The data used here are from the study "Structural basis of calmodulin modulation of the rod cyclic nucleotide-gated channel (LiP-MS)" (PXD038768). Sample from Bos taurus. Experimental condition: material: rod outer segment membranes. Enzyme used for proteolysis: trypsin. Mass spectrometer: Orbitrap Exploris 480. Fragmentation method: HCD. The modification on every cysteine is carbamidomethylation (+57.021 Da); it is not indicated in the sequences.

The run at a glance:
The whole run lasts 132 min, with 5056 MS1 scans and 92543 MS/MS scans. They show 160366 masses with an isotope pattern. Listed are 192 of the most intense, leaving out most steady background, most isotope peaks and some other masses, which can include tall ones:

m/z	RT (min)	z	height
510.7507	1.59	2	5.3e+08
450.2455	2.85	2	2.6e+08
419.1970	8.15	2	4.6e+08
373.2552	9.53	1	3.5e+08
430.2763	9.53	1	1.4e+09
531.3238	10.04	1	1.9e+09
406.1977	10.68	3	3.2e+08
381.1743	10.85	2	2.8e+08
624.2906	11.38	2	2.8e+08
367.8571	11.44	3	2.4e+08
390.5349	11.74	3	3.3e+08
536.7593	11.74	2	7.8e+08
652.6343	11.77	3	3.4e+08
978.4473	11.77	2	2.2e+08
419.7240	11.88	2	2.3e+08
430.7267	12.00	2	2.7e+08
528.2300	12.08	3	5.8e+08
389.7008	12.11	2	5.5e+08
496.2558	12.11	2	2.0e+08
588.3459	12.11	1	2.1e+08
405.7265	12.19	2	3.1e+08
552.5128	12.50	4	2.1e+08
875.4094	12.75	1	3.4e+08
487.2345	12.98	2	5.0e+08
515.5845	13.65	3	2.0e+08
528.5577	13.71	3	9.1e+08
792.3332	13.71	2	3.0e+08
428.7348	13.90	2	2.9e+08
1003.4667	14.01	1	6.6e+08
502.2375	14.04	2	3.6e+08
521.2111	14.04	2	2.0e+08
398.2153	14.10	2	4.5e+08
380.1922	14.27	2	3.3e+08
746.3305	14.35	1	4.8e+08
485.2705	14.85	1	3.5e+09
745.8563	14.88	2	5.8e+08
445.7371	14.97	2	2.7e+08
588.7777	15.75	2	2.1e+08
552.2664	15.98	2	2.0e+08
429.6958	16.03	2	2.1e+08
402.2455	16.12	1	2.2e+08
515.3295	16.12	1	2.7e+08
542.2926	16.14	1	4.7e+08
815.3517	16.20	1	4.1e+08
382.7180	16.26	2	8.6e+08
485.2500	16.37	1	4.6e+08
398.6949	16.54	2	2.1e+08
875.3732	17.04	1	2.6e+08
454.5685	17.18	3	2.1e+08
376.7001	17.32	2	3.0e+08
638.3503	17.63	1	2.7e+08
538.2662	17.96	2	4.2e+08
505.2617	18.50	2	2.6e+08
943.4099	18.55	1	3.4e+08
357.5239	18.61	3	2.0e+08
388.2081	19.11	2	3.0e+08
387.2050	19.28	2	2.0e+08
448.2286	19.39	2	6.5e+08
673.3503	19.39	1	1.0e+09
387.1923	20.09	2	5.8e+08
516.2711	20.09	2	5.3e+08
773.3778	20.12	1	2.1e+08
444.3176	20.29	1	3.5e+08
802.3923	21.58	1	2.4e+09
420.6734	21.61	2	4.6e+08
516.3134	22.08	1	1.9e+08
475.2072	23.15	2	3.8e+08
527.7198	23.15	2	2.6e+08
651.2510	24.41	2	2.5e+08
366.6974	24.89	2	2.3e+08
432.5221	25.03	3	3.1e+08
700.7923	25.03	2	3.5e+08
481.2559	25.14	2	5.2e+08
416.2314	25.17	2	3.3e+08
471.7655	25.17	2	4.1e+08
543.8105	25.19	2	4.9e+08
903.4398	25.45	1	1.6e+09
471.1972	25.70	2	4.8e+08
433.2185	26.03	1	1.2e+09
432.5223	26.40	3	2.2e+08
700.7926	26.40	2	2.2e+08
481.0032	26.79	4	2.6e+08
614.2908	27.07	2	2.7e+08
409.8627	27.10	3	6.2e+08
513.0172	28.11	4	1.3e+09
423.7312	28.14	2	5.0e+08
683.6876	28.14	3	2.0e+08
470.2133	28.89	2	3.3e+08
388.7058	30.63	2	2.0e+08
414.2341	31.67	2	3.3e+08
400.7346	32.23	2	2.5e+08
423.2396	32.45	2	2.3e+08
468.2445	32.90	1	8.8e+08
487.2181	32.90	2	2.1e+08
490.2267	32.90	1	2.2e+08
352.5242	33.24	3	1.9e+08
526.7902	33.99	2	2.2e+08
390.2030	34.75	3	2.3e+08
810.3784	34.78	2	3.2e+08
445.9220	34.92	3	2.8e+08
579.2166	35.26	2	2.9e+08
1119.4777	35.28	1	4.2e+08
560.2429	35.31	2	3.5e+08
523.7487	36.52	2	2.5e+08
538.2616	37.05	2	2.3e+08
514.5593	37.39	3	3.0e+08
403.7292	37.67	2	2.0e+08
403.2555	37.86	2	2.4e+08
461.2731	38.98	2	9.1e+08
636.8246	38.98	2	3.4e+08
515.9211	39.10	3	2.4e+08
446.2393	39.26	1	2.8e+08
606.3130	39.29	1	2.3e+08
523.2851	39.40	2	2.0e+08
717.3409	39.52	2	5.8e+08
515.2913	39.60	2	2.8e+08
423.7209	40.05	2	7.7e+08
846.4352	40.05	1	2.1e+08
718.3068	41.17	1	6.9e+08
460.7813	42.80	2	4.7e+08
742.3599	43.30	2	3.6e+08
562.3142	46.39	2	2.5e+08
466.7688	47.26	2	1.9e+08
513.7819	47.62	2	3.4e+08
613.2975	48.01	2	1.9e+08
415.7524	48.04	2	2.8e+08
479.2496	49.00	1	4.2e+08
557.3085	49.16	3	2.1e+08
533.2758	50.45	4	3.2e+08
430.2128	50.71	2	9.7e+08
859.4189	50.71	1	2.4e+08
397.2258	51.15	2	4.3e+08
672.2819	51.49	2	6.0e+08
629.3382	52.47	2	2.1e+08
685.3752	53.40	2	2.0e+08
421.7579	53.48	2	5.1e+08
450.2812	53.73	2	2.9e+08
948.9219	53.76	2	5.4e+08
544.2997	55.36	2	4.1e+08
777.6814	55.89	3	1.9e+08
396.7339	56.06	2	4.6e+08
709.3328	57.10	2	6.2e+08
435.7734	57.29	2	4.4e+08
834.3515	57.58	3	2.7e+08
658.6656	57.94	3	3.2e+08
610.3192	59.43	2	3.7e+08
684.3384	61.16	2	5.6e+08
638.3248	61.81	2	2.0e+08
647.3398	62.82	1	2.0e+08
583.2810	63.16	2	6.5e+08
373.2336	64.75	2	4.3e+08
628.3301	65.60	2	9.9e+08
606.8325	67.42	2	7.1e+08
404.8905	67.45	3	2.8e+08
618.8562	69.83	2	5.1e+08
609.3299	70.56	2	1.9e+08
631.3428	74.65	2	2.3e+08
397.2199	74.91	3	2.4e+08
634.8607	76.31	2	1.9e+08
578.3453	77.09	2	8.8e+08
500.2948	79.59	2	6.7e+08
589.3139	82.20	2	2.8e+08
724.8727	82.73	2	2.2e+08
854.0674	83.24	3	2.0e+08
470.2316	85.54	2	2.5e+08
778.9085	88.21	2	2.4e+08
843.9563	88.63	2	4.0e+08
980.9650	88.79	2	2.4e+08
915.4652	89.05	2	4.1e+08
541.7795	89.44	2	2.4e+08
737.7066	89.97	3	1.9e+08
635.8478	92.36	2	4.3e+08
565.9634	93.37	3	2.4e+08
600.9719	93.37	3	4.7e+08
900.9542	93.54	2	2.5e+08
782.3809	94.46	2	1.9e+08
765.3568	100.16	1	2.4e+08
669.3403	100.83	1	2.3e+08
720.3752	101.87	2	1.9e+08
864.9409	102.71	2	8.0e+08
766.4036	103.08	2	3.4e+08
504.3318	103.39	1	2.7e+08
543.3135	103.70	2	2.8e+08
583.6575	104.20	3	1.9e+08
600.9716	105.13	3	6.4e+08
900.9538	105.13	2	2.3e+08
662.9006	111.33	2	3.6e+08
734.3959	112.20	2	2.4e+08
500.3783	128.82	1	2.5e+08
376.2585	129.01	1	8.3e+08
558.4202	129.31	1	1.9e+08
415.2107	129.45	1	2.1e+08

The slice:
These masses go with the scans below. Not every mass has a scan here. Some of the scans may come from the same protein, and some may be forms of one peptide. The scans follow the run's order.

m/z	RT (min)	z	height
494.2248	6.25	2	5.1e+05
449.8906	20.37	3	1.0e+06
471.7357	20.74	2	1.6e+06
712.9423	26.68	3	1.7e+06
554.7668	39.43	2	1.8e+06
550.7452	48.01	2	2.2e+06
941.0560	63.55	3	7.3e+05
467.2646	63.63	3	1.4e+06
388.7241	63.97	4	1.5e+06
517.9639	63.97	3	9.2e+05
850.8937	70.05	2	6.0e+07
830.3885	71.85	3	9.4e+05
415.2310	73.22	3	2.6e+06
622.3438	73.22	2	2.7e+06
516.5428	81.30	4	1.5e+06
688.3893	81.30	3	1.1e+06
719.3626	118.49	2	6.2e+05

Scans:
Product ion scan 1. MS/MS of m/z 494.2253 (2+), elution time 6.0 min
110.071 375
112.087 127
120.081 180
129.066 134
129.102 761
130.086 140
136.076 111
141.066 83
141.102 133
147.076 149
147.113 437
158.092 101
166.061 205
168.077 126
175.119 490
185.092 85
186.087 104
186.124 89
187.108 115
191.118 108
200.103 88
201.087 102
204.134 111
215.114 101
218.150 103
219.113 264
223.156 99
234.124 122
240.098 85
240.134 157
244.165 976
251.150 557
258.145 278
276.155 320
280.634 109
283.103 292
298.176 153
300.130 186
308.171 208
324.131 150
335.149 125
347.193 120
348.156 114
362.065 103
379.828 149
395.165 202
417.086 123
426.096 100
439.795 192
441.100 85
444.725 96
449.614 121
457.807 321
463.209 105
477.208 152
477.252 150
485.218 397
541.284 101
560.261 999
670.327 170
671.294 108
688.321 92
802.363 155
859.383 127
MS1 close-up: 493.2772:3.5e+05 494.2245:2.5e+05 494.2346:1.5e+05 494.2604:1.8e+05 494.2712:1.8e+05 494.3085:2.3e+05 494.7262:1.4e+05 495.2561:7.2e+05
Possible peptides:
#1 QGNQPQCR, probability 99%
From: Prolow-density lipoprotein receptor-related protein 1 (LRP1, E1BGJ0)
Peak labels:
mz,ion
175.119,y1
335.149,y2
463.209,y3
560.261,y4
280.634,y4(2+)
688.321,y5
802.363,y6
859.383,y7
186.087,b2
300.130,b3
671.294,y5-NH3
168.077,b2-H2O
283.103,b3-NH3
158.092,a2
485.218,precursor-H2O(2+)
112.087,R-NH3 immonium

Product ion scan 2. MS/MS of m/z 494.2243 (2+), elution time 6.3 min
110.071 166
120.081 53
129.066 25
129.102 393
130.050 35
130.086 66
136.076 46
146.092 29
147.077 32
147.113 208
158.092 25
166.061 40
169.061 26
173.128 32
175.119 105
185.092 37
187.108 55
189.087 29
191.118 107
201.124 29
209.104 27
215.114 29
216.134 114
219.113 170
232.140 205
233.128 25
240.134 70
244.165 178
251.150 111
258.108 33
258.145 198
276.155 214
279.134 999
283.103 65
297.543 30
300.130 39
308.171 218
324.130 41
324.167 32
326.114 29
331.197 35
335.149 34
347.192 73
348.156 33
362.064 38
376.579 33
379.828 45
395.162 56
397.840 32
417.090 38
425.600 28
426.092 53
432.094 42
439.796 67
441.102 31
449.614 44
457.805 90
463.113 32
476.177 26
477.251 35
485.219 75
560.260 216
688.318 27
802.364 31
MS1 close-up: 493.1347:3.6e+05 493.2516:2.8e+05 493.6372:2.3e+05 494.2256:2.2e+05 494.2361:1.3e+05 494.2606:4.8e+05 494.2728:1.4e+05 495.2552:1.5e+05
The same precursor as scan 1 and at about the same time. Shared peaks include scan 1's b3, y1, y2, y4, y5 and y6.
Possible peptides:
#1 QGNQPQCR, probability 80%
#2 something unlisted, probability 20%
From: Prolow-density lipoprotein receptor-related protein 1 (LRP1, E1BGJ0), if the peptide is right
Peak labels:
mz,ion
175.119,y1
335.149,y2
560.260,y4
688.318,y5
802.364,y6
300.130,b3
169.061,b2-NH3
283.103,b3-NH3
158.092,a2
485.219,precursor-H2O(2+)

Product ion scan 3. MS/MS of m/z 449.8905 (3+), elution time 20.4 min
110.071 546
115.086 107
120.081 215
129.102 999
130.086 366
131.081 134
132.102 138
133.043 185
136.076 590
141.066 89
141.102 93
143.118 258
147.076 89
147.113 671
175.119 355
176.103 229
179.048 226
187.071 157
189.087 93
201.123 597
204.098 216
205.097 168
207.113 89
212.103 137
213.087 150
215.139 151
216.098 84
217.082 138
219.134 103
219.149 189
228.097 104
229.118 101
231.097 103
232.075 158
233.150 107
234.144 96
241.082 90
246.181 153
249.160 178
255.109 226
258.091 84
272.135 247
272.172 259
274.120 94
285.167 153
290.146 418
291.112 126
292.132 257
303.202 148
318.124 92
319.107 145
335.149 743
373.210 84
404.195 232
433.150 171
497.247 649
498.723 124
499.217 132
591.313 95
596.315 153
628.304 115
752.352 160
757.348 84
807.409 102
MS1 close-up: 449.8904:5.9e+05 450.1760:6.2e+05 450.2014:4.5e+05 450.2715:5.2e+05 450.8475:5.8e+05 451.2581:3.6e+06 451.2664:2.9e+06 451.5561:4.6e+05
Possible peptides:
#1 RQPDVPNHPCK, probability 99%
From: Prolow-density lipoprotein receptor-related protein 1 (LRP1, E1BGJ0)
Peak labels:
mz,ion
147.113,y1
404.195,y3
752.352,y6
285.167,b2
497.247,b4
596.315,b5
807.409,b7
129.102,y1-H2O
130.086,y1-NH3
290.146,b5-NH3(2+)
110.071,H immonium
133.043,C(cam) immonium

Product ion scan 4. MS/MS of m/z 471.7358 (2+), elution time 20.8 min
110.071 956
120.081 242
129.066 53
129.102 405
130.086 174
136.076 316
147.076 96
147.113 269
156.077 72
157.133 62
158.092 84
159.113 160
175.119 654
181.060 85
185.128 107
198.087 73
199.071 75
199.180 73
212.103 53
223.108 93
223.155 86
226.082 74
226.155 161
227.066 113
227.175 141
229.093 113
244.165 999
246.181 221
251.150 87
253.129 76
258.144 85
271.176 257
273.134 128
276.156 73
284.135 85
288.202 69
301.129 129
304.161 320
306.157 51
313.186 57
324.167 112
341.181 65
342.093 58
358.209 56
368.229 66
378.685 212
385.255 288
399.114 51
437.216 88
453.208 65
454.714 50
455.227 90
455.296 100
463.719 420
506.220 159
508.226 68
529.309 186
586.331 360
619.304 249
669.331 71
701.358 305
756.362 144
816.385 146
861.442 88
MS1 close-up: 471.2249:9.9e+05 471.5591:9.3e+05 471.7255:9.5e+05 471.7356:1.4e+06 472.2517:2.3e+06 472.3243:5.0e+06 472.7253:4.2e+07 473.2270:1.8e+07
Possible peptides:
#1 SVHLSDER, probability 80%
#2 something unlisted, probability 20%
From: Prolow-density lipoprotein receptor-related protein 1 (LRP1, E1BGJ0), if the peptide is right
Peak labels:
mz,ion
175.119,y1
304.161,y2
506.220,y4
619.304,y5
756.362,y6
378.685,y6(2+)
324.167,b3
158.092,y1-NH3
306.157,b3-H2O
159.113,a2
453.208,internal HLSD
110.071,H immonium
Probably mixed in: QDDGGSPIR/2 at m/z 472.73, with y2 288.202, y3 385.255, y5 529.309, y6 586.331, y7 701.358, y8 816.385

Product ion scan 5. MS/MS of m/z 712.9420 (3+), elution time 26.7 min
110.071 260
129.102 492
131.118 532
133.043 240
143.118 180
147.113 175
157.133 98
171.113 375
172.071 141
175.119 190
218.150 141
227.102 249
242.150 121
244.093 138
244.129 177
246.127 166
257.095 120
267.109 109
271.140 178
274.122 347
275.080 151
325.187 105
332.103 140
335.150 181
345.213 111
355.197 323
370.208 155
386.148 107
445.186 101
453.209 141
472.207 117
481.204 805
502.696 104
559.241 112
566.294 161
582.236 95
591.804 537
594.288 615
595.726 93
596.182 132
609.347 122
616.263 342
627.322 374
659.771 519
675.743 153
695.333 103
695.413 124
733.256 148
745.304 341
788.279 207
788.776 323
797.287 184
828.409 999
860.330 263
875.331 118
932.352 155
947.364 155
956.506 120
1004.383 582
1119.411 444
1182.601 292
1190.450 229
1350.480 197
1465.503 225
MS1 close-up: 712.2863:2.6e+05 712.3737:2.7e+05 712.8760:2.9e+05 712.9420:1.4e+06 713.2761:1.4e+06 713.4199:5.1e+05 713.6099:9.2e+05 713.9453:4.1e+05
Possible peptides:
#1 LCNGVQDCADGSDEGSHCR, probability 99%
From: Prolow-density lipoprotein receptor-related protein 1 (LRP1, E1BGJ0)
Peak labels:
mz,ion
175.119,y1
335.150,y2
472.207,y3
559.241,y4
616.263,y5
745.304,y6
860.330,y7
1004.383,y9
502.696,y9(2+)
1119.411,y10
595.726,y11(2+)
1350.480,y12
675.743,y12(2+)
1465.503,y13
733.256,y13(2+)
797.287,y14(2+)
875.331,y16(2+)
932.352,y17(2+)
274.122,b2
445.186,b4
947.364,b8
1190.450,b11
788.279,y14-H2O(2+)
788.776,y14-NH3(2+)
246.127,a2
244.093,internal ADG
271.140,internal NGV
332.103,internal CNG
110.071,H immonium
133.043,C(cam) immonium

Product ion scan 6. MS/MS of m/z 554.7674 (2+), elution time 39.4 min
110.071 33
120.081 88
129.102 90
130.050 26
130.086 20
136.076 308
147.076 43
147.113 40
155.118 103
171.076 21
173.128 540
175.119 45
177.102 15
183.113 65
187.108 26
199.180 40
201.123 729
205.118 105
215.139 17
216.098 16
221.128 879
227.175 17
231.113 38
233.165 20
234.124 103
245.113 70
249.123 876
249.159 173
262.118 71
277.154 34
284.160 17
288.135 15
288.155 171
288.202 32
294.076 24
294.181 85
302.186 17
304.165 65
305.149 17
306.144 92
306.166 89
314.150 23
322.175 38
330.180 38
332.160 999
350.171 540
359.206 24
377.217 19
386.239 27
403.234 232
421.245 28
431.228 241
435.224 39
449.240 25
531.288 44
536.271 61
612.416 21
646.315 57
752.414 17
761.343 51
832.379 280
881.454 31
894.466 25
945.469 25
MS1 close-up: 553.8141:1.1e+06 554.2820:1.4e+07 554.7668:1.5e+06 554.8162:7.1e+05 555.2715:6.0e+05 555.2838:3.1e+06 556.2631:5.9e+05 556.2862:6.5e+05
Possible peptides:
#1 YIADDNEIR, probability 90%
From: Prolow-density lipoprotein receptor-related protein 1 (LRP1, E1BGJ0)
Peak labels:
mz,ion
175.119,y1
288.202,y2
531.288,y4
646.315,y5
761.343,y6
832.379,y7
945.469,y8
277.154,b2
330.180,b3-H2O
249.159,a2
136.076,Y immonium

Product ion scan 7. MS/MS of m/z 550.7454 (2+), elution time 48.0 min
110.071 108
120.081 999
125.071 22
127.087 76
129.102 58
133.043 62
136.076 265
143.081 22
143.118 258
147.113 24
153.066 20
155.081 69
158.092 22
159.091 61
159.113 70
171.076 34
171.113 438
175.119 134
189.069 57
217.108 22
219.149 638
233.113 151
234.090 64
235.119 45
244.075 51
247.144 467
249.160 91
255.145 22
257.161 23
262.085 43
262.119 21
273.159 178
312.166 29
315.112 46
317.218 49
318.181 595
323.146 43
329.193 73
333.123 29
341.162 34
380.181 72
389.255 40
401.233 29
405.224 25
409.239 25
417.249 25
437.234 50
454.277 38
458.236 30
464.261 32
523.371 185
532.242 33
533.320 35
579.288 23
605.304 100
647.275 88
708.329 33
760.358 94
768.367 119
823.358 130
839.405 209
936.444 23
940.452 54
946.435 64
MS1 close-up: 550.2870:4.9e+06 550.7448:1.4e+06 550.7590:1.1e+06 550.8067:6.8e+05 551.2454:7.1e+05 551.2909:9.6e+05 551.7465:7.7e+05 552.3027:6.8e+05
Possible peptides:
#1 CTAYFEGPR, probability 99%
From: Prolow-density lipoprotein receptor-related protein 1 (LRP1, E1BGJ0)
Peak labels:
mz,ion
175.119,y1
329.193,y3
458.236,y4
605.304,y5
768.367,y6
839.405,y7
940.452,y8
262.085,b2
333.123,b3
158.092,y1-NH3
255.145,y2-NH3
312.166,y3-NH3
244.075,b2-H2O
315.112,b3-H2O
133.043,a1
234.090,a2
120.081,F immonium
136.076,Y immonium

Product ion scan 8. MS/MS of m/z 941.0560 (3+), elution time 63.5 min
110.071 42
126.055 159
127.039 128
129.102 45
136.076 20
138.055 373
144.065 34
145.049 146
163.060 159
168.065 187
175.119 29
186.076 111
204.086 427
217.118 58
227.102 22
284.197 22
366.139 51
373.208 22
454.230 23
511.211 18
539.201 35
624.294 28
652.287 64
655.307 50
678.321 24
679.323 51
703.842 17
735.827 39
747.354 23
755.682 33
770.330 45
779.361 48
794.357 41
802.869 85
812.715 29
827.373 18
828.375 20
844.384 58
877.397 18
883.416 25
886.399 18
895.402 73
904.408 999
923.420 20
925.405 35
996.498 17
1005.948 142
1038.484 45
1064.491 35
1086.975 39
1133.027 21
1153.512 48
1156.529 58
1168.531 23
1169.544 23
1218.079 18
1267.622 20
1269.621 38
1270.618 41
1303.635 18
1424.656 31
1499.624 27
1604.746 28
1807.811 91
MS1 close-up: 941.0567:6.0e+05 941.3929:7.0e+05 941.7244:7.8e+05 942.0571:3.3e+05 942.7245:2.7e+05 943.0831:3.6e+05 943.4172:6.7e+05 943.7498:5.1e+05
Possible peptides:
#1 GPCSHLCLIDYN[+1216.4229]R, probability 90%
From: Prolow-density lipoprotein receptor-related protein 1 (LRP1, E1BGJ0)
Peak labels:
mz,ion
175.119,y1
539.201,b5
652.287,b6
925.405,b8
1038.484,b9
1153.512,b10
511.211,a5
624.294,a6
138.055,oxonium HexNAc fragment
144.065,oxonium HexNAc fragment
168.065,oxonium HexNAc-2H2O
186.076,oxonium HexNAc-H2O
204.086,oxonium HexNAc
366.139,oxonium HexHexNAc
802.869,Y0(2+)
904.408,Y1(2+)
1005.948,Y2(2+)
1086.975,Y3(2+)
1807.811,Y1
110.071,H immonium
136.076,Y immonium

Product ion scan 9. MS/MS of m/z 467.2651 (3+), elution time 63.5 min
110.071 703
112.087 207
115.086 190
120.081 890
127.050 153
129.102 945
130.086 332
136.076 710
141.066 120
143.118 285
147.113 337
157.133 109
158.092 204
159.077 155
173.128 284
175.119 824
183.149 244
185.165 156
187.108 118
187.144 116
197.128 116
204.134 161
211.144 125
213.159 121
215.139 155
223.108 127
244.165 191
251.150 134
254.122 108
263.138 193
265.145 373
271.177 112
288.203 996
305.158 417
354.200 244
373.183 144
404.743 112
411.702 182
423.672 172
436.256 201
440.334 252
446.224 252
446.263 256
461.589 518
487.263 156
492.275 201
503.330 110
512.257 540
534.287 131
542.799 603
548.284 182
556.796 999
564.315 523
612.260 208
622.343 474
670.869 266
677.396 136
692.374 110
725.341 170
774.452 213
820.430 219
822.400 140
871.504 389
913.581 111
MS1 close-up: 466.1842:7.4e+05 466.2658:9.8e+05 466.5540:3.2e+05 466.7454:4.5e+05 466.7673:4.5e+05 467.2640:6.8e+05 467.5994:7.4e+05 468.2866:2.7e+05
Possible peptides:
#1 RSERPPIFEIR, probability 99%
From: Prolow-density lipoprotein receptor-related protein 1 (LRP1, E1BGJ0)
Peak labels:
mz,ion
175.119,y1
288.203,y2
564.315,y4
677.396,y5
774.452,y6
871.504,y7
436.256,y7(2+)
622.343,y10(2+)
373.183,b3
265.145,b4(2+)
492.275,b8(2+)
556.796,b9(2+)
158.092,y1-NH3
271.177,y2-NH3
512.257,b4-NH3
305.158,b5-NH3(2+)
548.284,b9-NH3(2+)
461.589,precursor-NH3(3+)
183.149,internal PI-CO
211.144,internal PI
112.087,R-NH3 immonium
120.081,F immonium

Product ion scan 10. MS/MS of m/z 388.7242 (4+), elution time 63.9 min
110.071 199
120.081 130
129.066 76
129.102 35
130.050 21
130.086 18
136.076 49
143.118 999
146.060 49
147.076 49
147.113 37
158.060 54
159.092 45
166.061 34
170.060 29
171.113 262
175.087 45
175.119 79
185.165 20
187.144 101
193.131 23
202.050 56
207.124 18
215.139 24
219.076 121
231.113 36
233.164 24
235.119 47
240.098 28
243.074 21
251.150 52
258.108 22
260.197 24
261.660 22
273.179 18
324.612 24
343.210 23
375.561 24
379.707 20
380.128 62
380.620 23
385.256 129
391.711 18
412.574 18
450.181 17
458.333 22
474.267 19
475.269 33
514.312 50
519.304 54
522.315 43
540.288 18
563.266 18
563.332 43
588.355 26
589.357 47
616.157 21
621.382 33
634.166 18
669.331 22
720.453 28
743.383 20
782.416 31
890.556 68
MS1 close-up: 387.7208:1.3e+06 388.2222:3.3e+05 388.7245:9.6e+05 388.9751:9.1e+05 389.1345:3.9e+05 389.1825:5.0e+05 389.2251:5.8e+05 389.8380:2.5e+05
Possible peptides:
#1 GLEQPHGLVVHPLR, probability 99%
From: Prolow-density lipoprotein receptor-related protein 1 (LRP1, E1BGJ0)
Peak labels:
mz,ion
175.119,y1
385.256,y3
193.131,y3(2+)
522.315,y4
261.660,y4(2+)
621.382,y5
720.453,y6
890.556,y8
514.312,y9(2+)
343.210,y9(3+)
375.561,y10(3+)
171.113,b2
143.118,a2
207.124,internal PH-CO
235.119,internal PH
240.098,internal EQ-H2O
258.108,internal EQ
110.071,H immonium

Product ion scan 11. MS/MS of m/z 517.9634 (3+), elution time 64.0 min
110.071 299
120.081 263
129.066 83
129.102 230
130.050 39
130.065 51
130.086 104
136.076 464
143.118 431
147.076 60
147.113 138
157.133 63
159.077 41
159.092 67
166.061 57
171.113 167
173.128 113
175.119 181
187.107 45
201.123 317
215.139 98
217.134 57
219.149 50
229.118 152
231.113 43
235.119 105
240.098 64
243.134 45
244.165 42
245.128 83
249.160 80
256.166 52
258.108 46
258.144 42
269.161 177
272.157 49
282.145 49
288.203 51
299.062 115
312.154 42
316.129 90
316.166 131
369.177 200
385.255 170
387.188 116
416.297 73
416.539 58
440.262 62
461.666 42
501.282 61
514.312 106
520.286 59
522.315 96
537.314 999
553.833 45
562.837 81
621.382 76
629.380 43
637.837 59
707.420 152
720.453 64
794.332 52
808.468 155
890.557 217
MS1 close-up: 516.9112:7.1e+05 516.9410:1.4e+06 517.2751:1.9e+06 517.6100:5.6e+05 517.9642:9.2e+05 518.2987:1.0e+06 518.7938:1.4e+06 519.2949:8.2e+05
Same neutral mass as scan 10, in a different charge state and at about the same time. The peaks in common include that scan's b2, y1, y3, y4, y5, y6, y8 and y9(2+).
Possible peptides:
#1 GLEQPHGLVVHPLR, probability 99%
From: Prolow-density lipoprotein receptor-related protein 1 (LRP1, E1BGJ0)
Peak labels:
mz,ion
175.119,y1
288.203,y2
385.255,y3
522.315,y4
621.382,y5
720.453,y6
890.557,y8
514.312,y9(2+)
562.837,y10(2+)
171.113,b2
282.145,b3-H2O
143.118,a2
272.157,a3
110.071,H immonium

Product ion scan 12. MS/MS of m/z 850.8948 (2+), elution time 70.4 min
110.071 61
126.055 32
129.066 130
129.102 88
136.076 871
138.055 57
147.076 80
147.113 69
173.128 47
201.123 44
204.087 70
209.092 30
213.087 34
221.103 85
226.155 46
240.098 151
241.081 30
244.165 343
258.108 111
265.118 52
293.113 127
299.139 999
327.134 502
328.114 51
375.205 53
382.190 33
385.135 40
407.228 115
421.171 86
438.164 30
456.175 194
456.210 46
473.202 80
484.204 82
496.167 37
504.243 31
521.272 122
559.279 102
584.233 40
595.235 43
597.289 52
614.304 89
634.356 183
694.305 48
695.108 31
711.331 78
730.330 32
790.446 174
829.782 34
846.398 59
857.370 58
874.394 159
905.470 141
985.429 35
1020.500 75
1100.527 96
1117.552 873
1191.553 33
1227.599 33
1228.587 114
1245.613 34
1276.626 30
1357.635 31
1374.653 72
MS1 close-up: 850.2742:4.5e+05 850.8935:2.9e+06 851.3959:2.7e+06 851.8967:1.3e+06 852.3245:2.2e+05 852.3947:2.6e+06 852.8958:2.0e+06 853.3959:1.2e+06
Possible peptides: no reliable match

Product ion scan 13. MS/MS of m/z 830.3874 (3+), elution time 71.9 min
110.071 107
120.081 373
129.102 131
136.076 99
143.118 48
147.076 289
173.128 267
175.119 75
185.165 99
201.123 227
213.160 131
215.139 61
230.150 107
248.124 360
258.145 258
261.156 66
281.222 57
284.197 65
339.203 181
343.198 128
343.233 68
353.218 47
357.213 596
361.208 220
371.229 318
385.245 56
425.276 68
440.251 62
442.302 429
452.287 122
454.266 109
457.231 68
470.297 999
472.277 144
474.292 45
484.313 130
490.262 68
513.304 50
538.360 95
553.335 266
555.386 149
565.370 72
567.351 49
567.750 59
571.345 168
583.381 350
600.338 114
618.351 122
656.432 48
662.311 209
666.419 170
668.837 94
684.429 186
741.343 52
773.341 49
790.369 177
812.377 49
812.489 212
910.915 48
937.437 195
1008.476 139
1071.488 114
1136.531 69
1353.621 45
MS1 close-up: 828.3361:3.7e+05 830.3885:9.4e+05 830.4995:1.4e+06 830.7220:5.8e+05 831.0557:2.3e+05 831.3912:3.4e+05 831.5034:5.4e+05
Possible peptides:
#1 SLFPSHPHSAYEQAFQGDESVR, probability 90%
From: Prolow-density lipoprotein receptor-related protein 1 (LRP1, E1BGJ0)
Peak labels:
mz,ion
175.119,y1
490.262,y4
662.311,y6
790.369,y7
937.437,y8
1008.476,y9
1136.531,y10
910.915,y16(2+)
1071.488,y19(2+)
201.123,b2
1353.621,b12
741.343,b13(2+)
773.341,y7-NH3
173.128,a2
110.071,H immonium
120.081,F immonium
136.076,Y immonium

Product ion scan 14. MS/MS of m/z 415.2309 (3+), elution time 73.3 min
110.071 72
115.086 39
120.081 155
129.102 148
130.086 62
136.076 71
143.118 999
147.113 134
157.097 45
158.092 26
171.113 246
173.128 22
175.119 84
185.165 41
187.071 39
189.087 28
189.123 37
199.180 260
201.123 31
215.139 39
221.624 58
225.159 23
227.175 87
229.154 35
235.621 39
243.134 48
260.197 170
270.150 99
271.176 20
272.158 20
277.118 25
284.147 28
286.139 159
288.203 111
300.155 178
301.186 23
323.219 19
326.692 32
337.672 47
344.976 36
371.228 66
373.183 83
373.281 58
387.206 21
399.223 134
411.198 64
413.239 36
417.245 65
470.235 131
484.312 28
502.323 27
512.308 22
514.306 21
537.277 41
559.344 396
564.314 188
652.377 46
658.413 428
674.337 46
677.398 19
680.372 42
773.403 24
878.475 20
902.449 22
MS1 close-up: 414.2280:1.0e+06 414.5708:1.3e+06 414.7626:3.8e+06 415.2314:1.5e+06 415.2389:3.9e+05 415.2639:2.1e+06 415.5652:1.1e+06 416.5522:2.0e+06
Compared with scan 9, this peptide measures about 156.10 Da lighter. Recurring here: scan 9's y1, y2, y4 and y5.
Possible peptides:
#1 SERPPIFEIR, probability 99%
From: Prolow-density lipoprotein receptor-related protein 1 (LRP1, E1BGJ0)
Peak labels:
mz,ion
175.119,y1
288.203,y2
417.245,y3
564.314,y4
677.398,y5
514.306,y8(2+)
373.183,b3
470.235,b4
235.621,b4(2+)
284.147,b5(2+)
680.372,b6
158.092,y1-NH3
271.176,y2-NH3
189.087,a2
652.377,a6
120.081,F immonium

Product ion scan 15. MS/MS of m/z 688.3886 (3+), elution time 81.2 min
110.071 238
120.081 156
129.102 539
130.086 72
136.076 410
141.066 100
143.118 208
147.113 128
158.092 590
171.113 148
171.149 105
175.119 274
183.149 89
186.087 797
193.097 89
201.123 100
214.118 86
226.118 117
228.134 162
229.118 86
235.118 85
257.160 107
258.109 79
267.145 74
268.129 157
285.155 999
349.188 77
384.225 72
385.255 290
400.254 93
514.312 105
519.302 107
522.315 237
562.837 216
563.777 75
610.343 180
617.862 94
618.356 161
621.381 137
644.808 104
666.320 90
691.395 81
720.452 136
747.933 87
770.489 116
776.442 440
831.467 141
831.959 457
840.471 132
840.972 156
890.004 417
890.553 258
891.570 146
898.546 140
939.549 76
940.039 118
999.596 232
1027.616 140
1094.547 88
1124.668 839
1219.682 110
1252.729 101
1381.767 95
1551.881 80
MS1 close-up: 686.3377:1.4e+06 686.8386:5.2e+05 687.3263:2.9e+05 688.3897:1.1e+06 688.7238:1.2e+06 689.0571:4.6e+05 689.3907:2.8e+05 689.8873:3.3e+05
Compared with scan 11, the neutral mass is about 511.28 Da heavier. Recurring here: scan 11's y1, y3, y4, y5, y6, y8, y9(2+) and y10(2+).
Possible peptides:
#1 NAVVQGLEQPHGLVVHPLR, probability 99%
From: Prolow-density lipoprotein receptor-related protein 1 (LRP1, E1BGJ0)
Peak labels:
mz,ion
175.119,y1
385.255,y3
522.315,y4
621.381,y5
720.452,y6
890.553,y8
1027.616,y9
514.312,y9(2+)
1124.668,y10
562.837,y10(2+)
1252.729,y11
1381.767,y12
691.395,y12(2+)
747.933,y13(2+)
1551.881,y14
776.442,y14(2+)
840.471,y15(2+)
890.004,y16(2+)
186.087,b2
285.155,b3
384.225,b4
618.356,y11-NH3(2+)
831.467,y15-H2O(2+)
831.959,y15-NH3(2+)
267.145,b3-H2O
268.129,b3-NH3
158.092,a2
257.160,a3
143.118,internal AV-CO
171.113,internal AV
226.118,internal QP
228.134,internal VQ
235.118,internal PH
258.109,internal EQ
110.071,H immonium
840.972,y15(2+) isotope

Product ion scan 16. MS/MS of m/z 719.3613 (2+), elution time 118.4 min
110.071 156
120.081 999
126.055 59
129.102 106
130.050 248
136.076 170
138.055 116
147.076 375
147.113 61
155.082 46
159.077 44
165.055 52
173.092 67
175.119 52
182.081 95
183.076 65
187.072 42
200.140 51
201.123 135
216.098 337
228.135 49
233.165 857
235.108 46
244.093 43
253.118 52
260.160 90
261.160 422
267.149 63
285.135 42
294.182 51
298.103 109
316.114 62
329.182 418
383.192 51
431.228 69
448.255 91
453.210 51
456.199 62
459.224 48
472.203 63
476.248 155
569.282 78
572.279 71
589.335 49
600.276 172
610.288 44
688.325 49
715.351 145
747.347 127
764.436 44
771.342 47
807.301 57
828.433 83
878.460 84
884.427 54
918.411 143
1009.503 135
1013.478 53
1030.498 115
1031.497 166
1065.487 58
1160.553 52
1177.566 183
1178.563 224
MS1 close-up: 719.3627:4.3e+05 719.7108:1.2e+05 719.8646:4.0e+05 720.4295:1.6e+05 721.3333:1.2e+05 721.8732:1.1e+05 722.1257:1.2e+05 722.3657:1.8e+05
Possible peptides:
#1 IFFSDIHFGNIQ, probability 99%
From: Prolow-density lipoprotein receptor-related protein 1 (LRP1, E1BGJ0)
Peak labels:
mz,ion
147.076,y1
260.160,y2
431.228,y4
715.351,y6
828.433,y7
1030.498,y9
1177.566,y10
261.160,b2
610.288,b5
1178.563,b10
130.050,y1-NH3
1013.478,y9-NH3
1160.553,b10-H2O
233.165,a2
200.140,internal NI-CO
228.135,internal NI
235.108,internal FS
285.135,internal HF
453.210,internal SDIH
456.199,internal HFGN
110.071,H immonium
120.081,F immonium

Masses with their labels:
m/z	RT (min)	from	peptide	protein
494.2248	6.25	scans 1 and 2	QGNQPQCR	LRP1
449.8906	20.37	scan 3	RQPDVPNHPCK	LRP1
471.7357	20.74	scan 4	SVHLSDER (uncertain)	LRP1, if the peptide is right
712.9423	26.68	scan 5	LCNGVQDCADGSDEGSHCR	LRP1
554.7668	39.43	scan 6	YIADDNEIR	LRP1
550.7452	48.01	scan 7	CTAYFEGPR	LRP1
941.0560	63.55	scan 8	GPCSHLCLIDYN[+1216.4229]R	LRP1
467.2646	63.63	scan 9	RSERPPIFEIR	LRP1
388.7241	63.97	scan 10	GLEQPHGLVVHPLR	LRP1
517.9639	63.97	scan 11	GLEQPHGLVVHPLR	LRP1
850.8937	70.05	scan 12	not assigned	-
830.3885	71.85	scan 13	SLFPSHPHSAYEQAFQGDESVR	LRP1
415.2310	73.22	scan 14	SERPPIFEIR	LRP1
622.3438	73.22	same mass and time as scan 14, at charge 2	SERPPIFEIR	LRP1
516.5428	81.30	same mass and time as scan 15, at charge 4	NAVVQGLEQPHGLVVHPLR	LRP1
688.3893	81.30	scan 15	NAVVQGLEQPHGLVVHPLR	LRP1
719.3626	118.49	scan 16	IFFSDIHFGNIQ	LRP1

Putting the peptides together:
- Scans 1, 3, 5, 6, 7, 8, 9, 10, 11, 13, 14, 15 and 16: 12 peptides of Prolow-density lipoprotein receptor-related protein 1 (LRP1, E1BGJ0). These scans cover residues 91-109, 783-793, 1547-1559, 1695-1713, 2255-2266, 3285-3295, 3873-3903, 4288-4295 and 4332-4340 of its 4546 residues. Scans 2 and 4 may belong here too.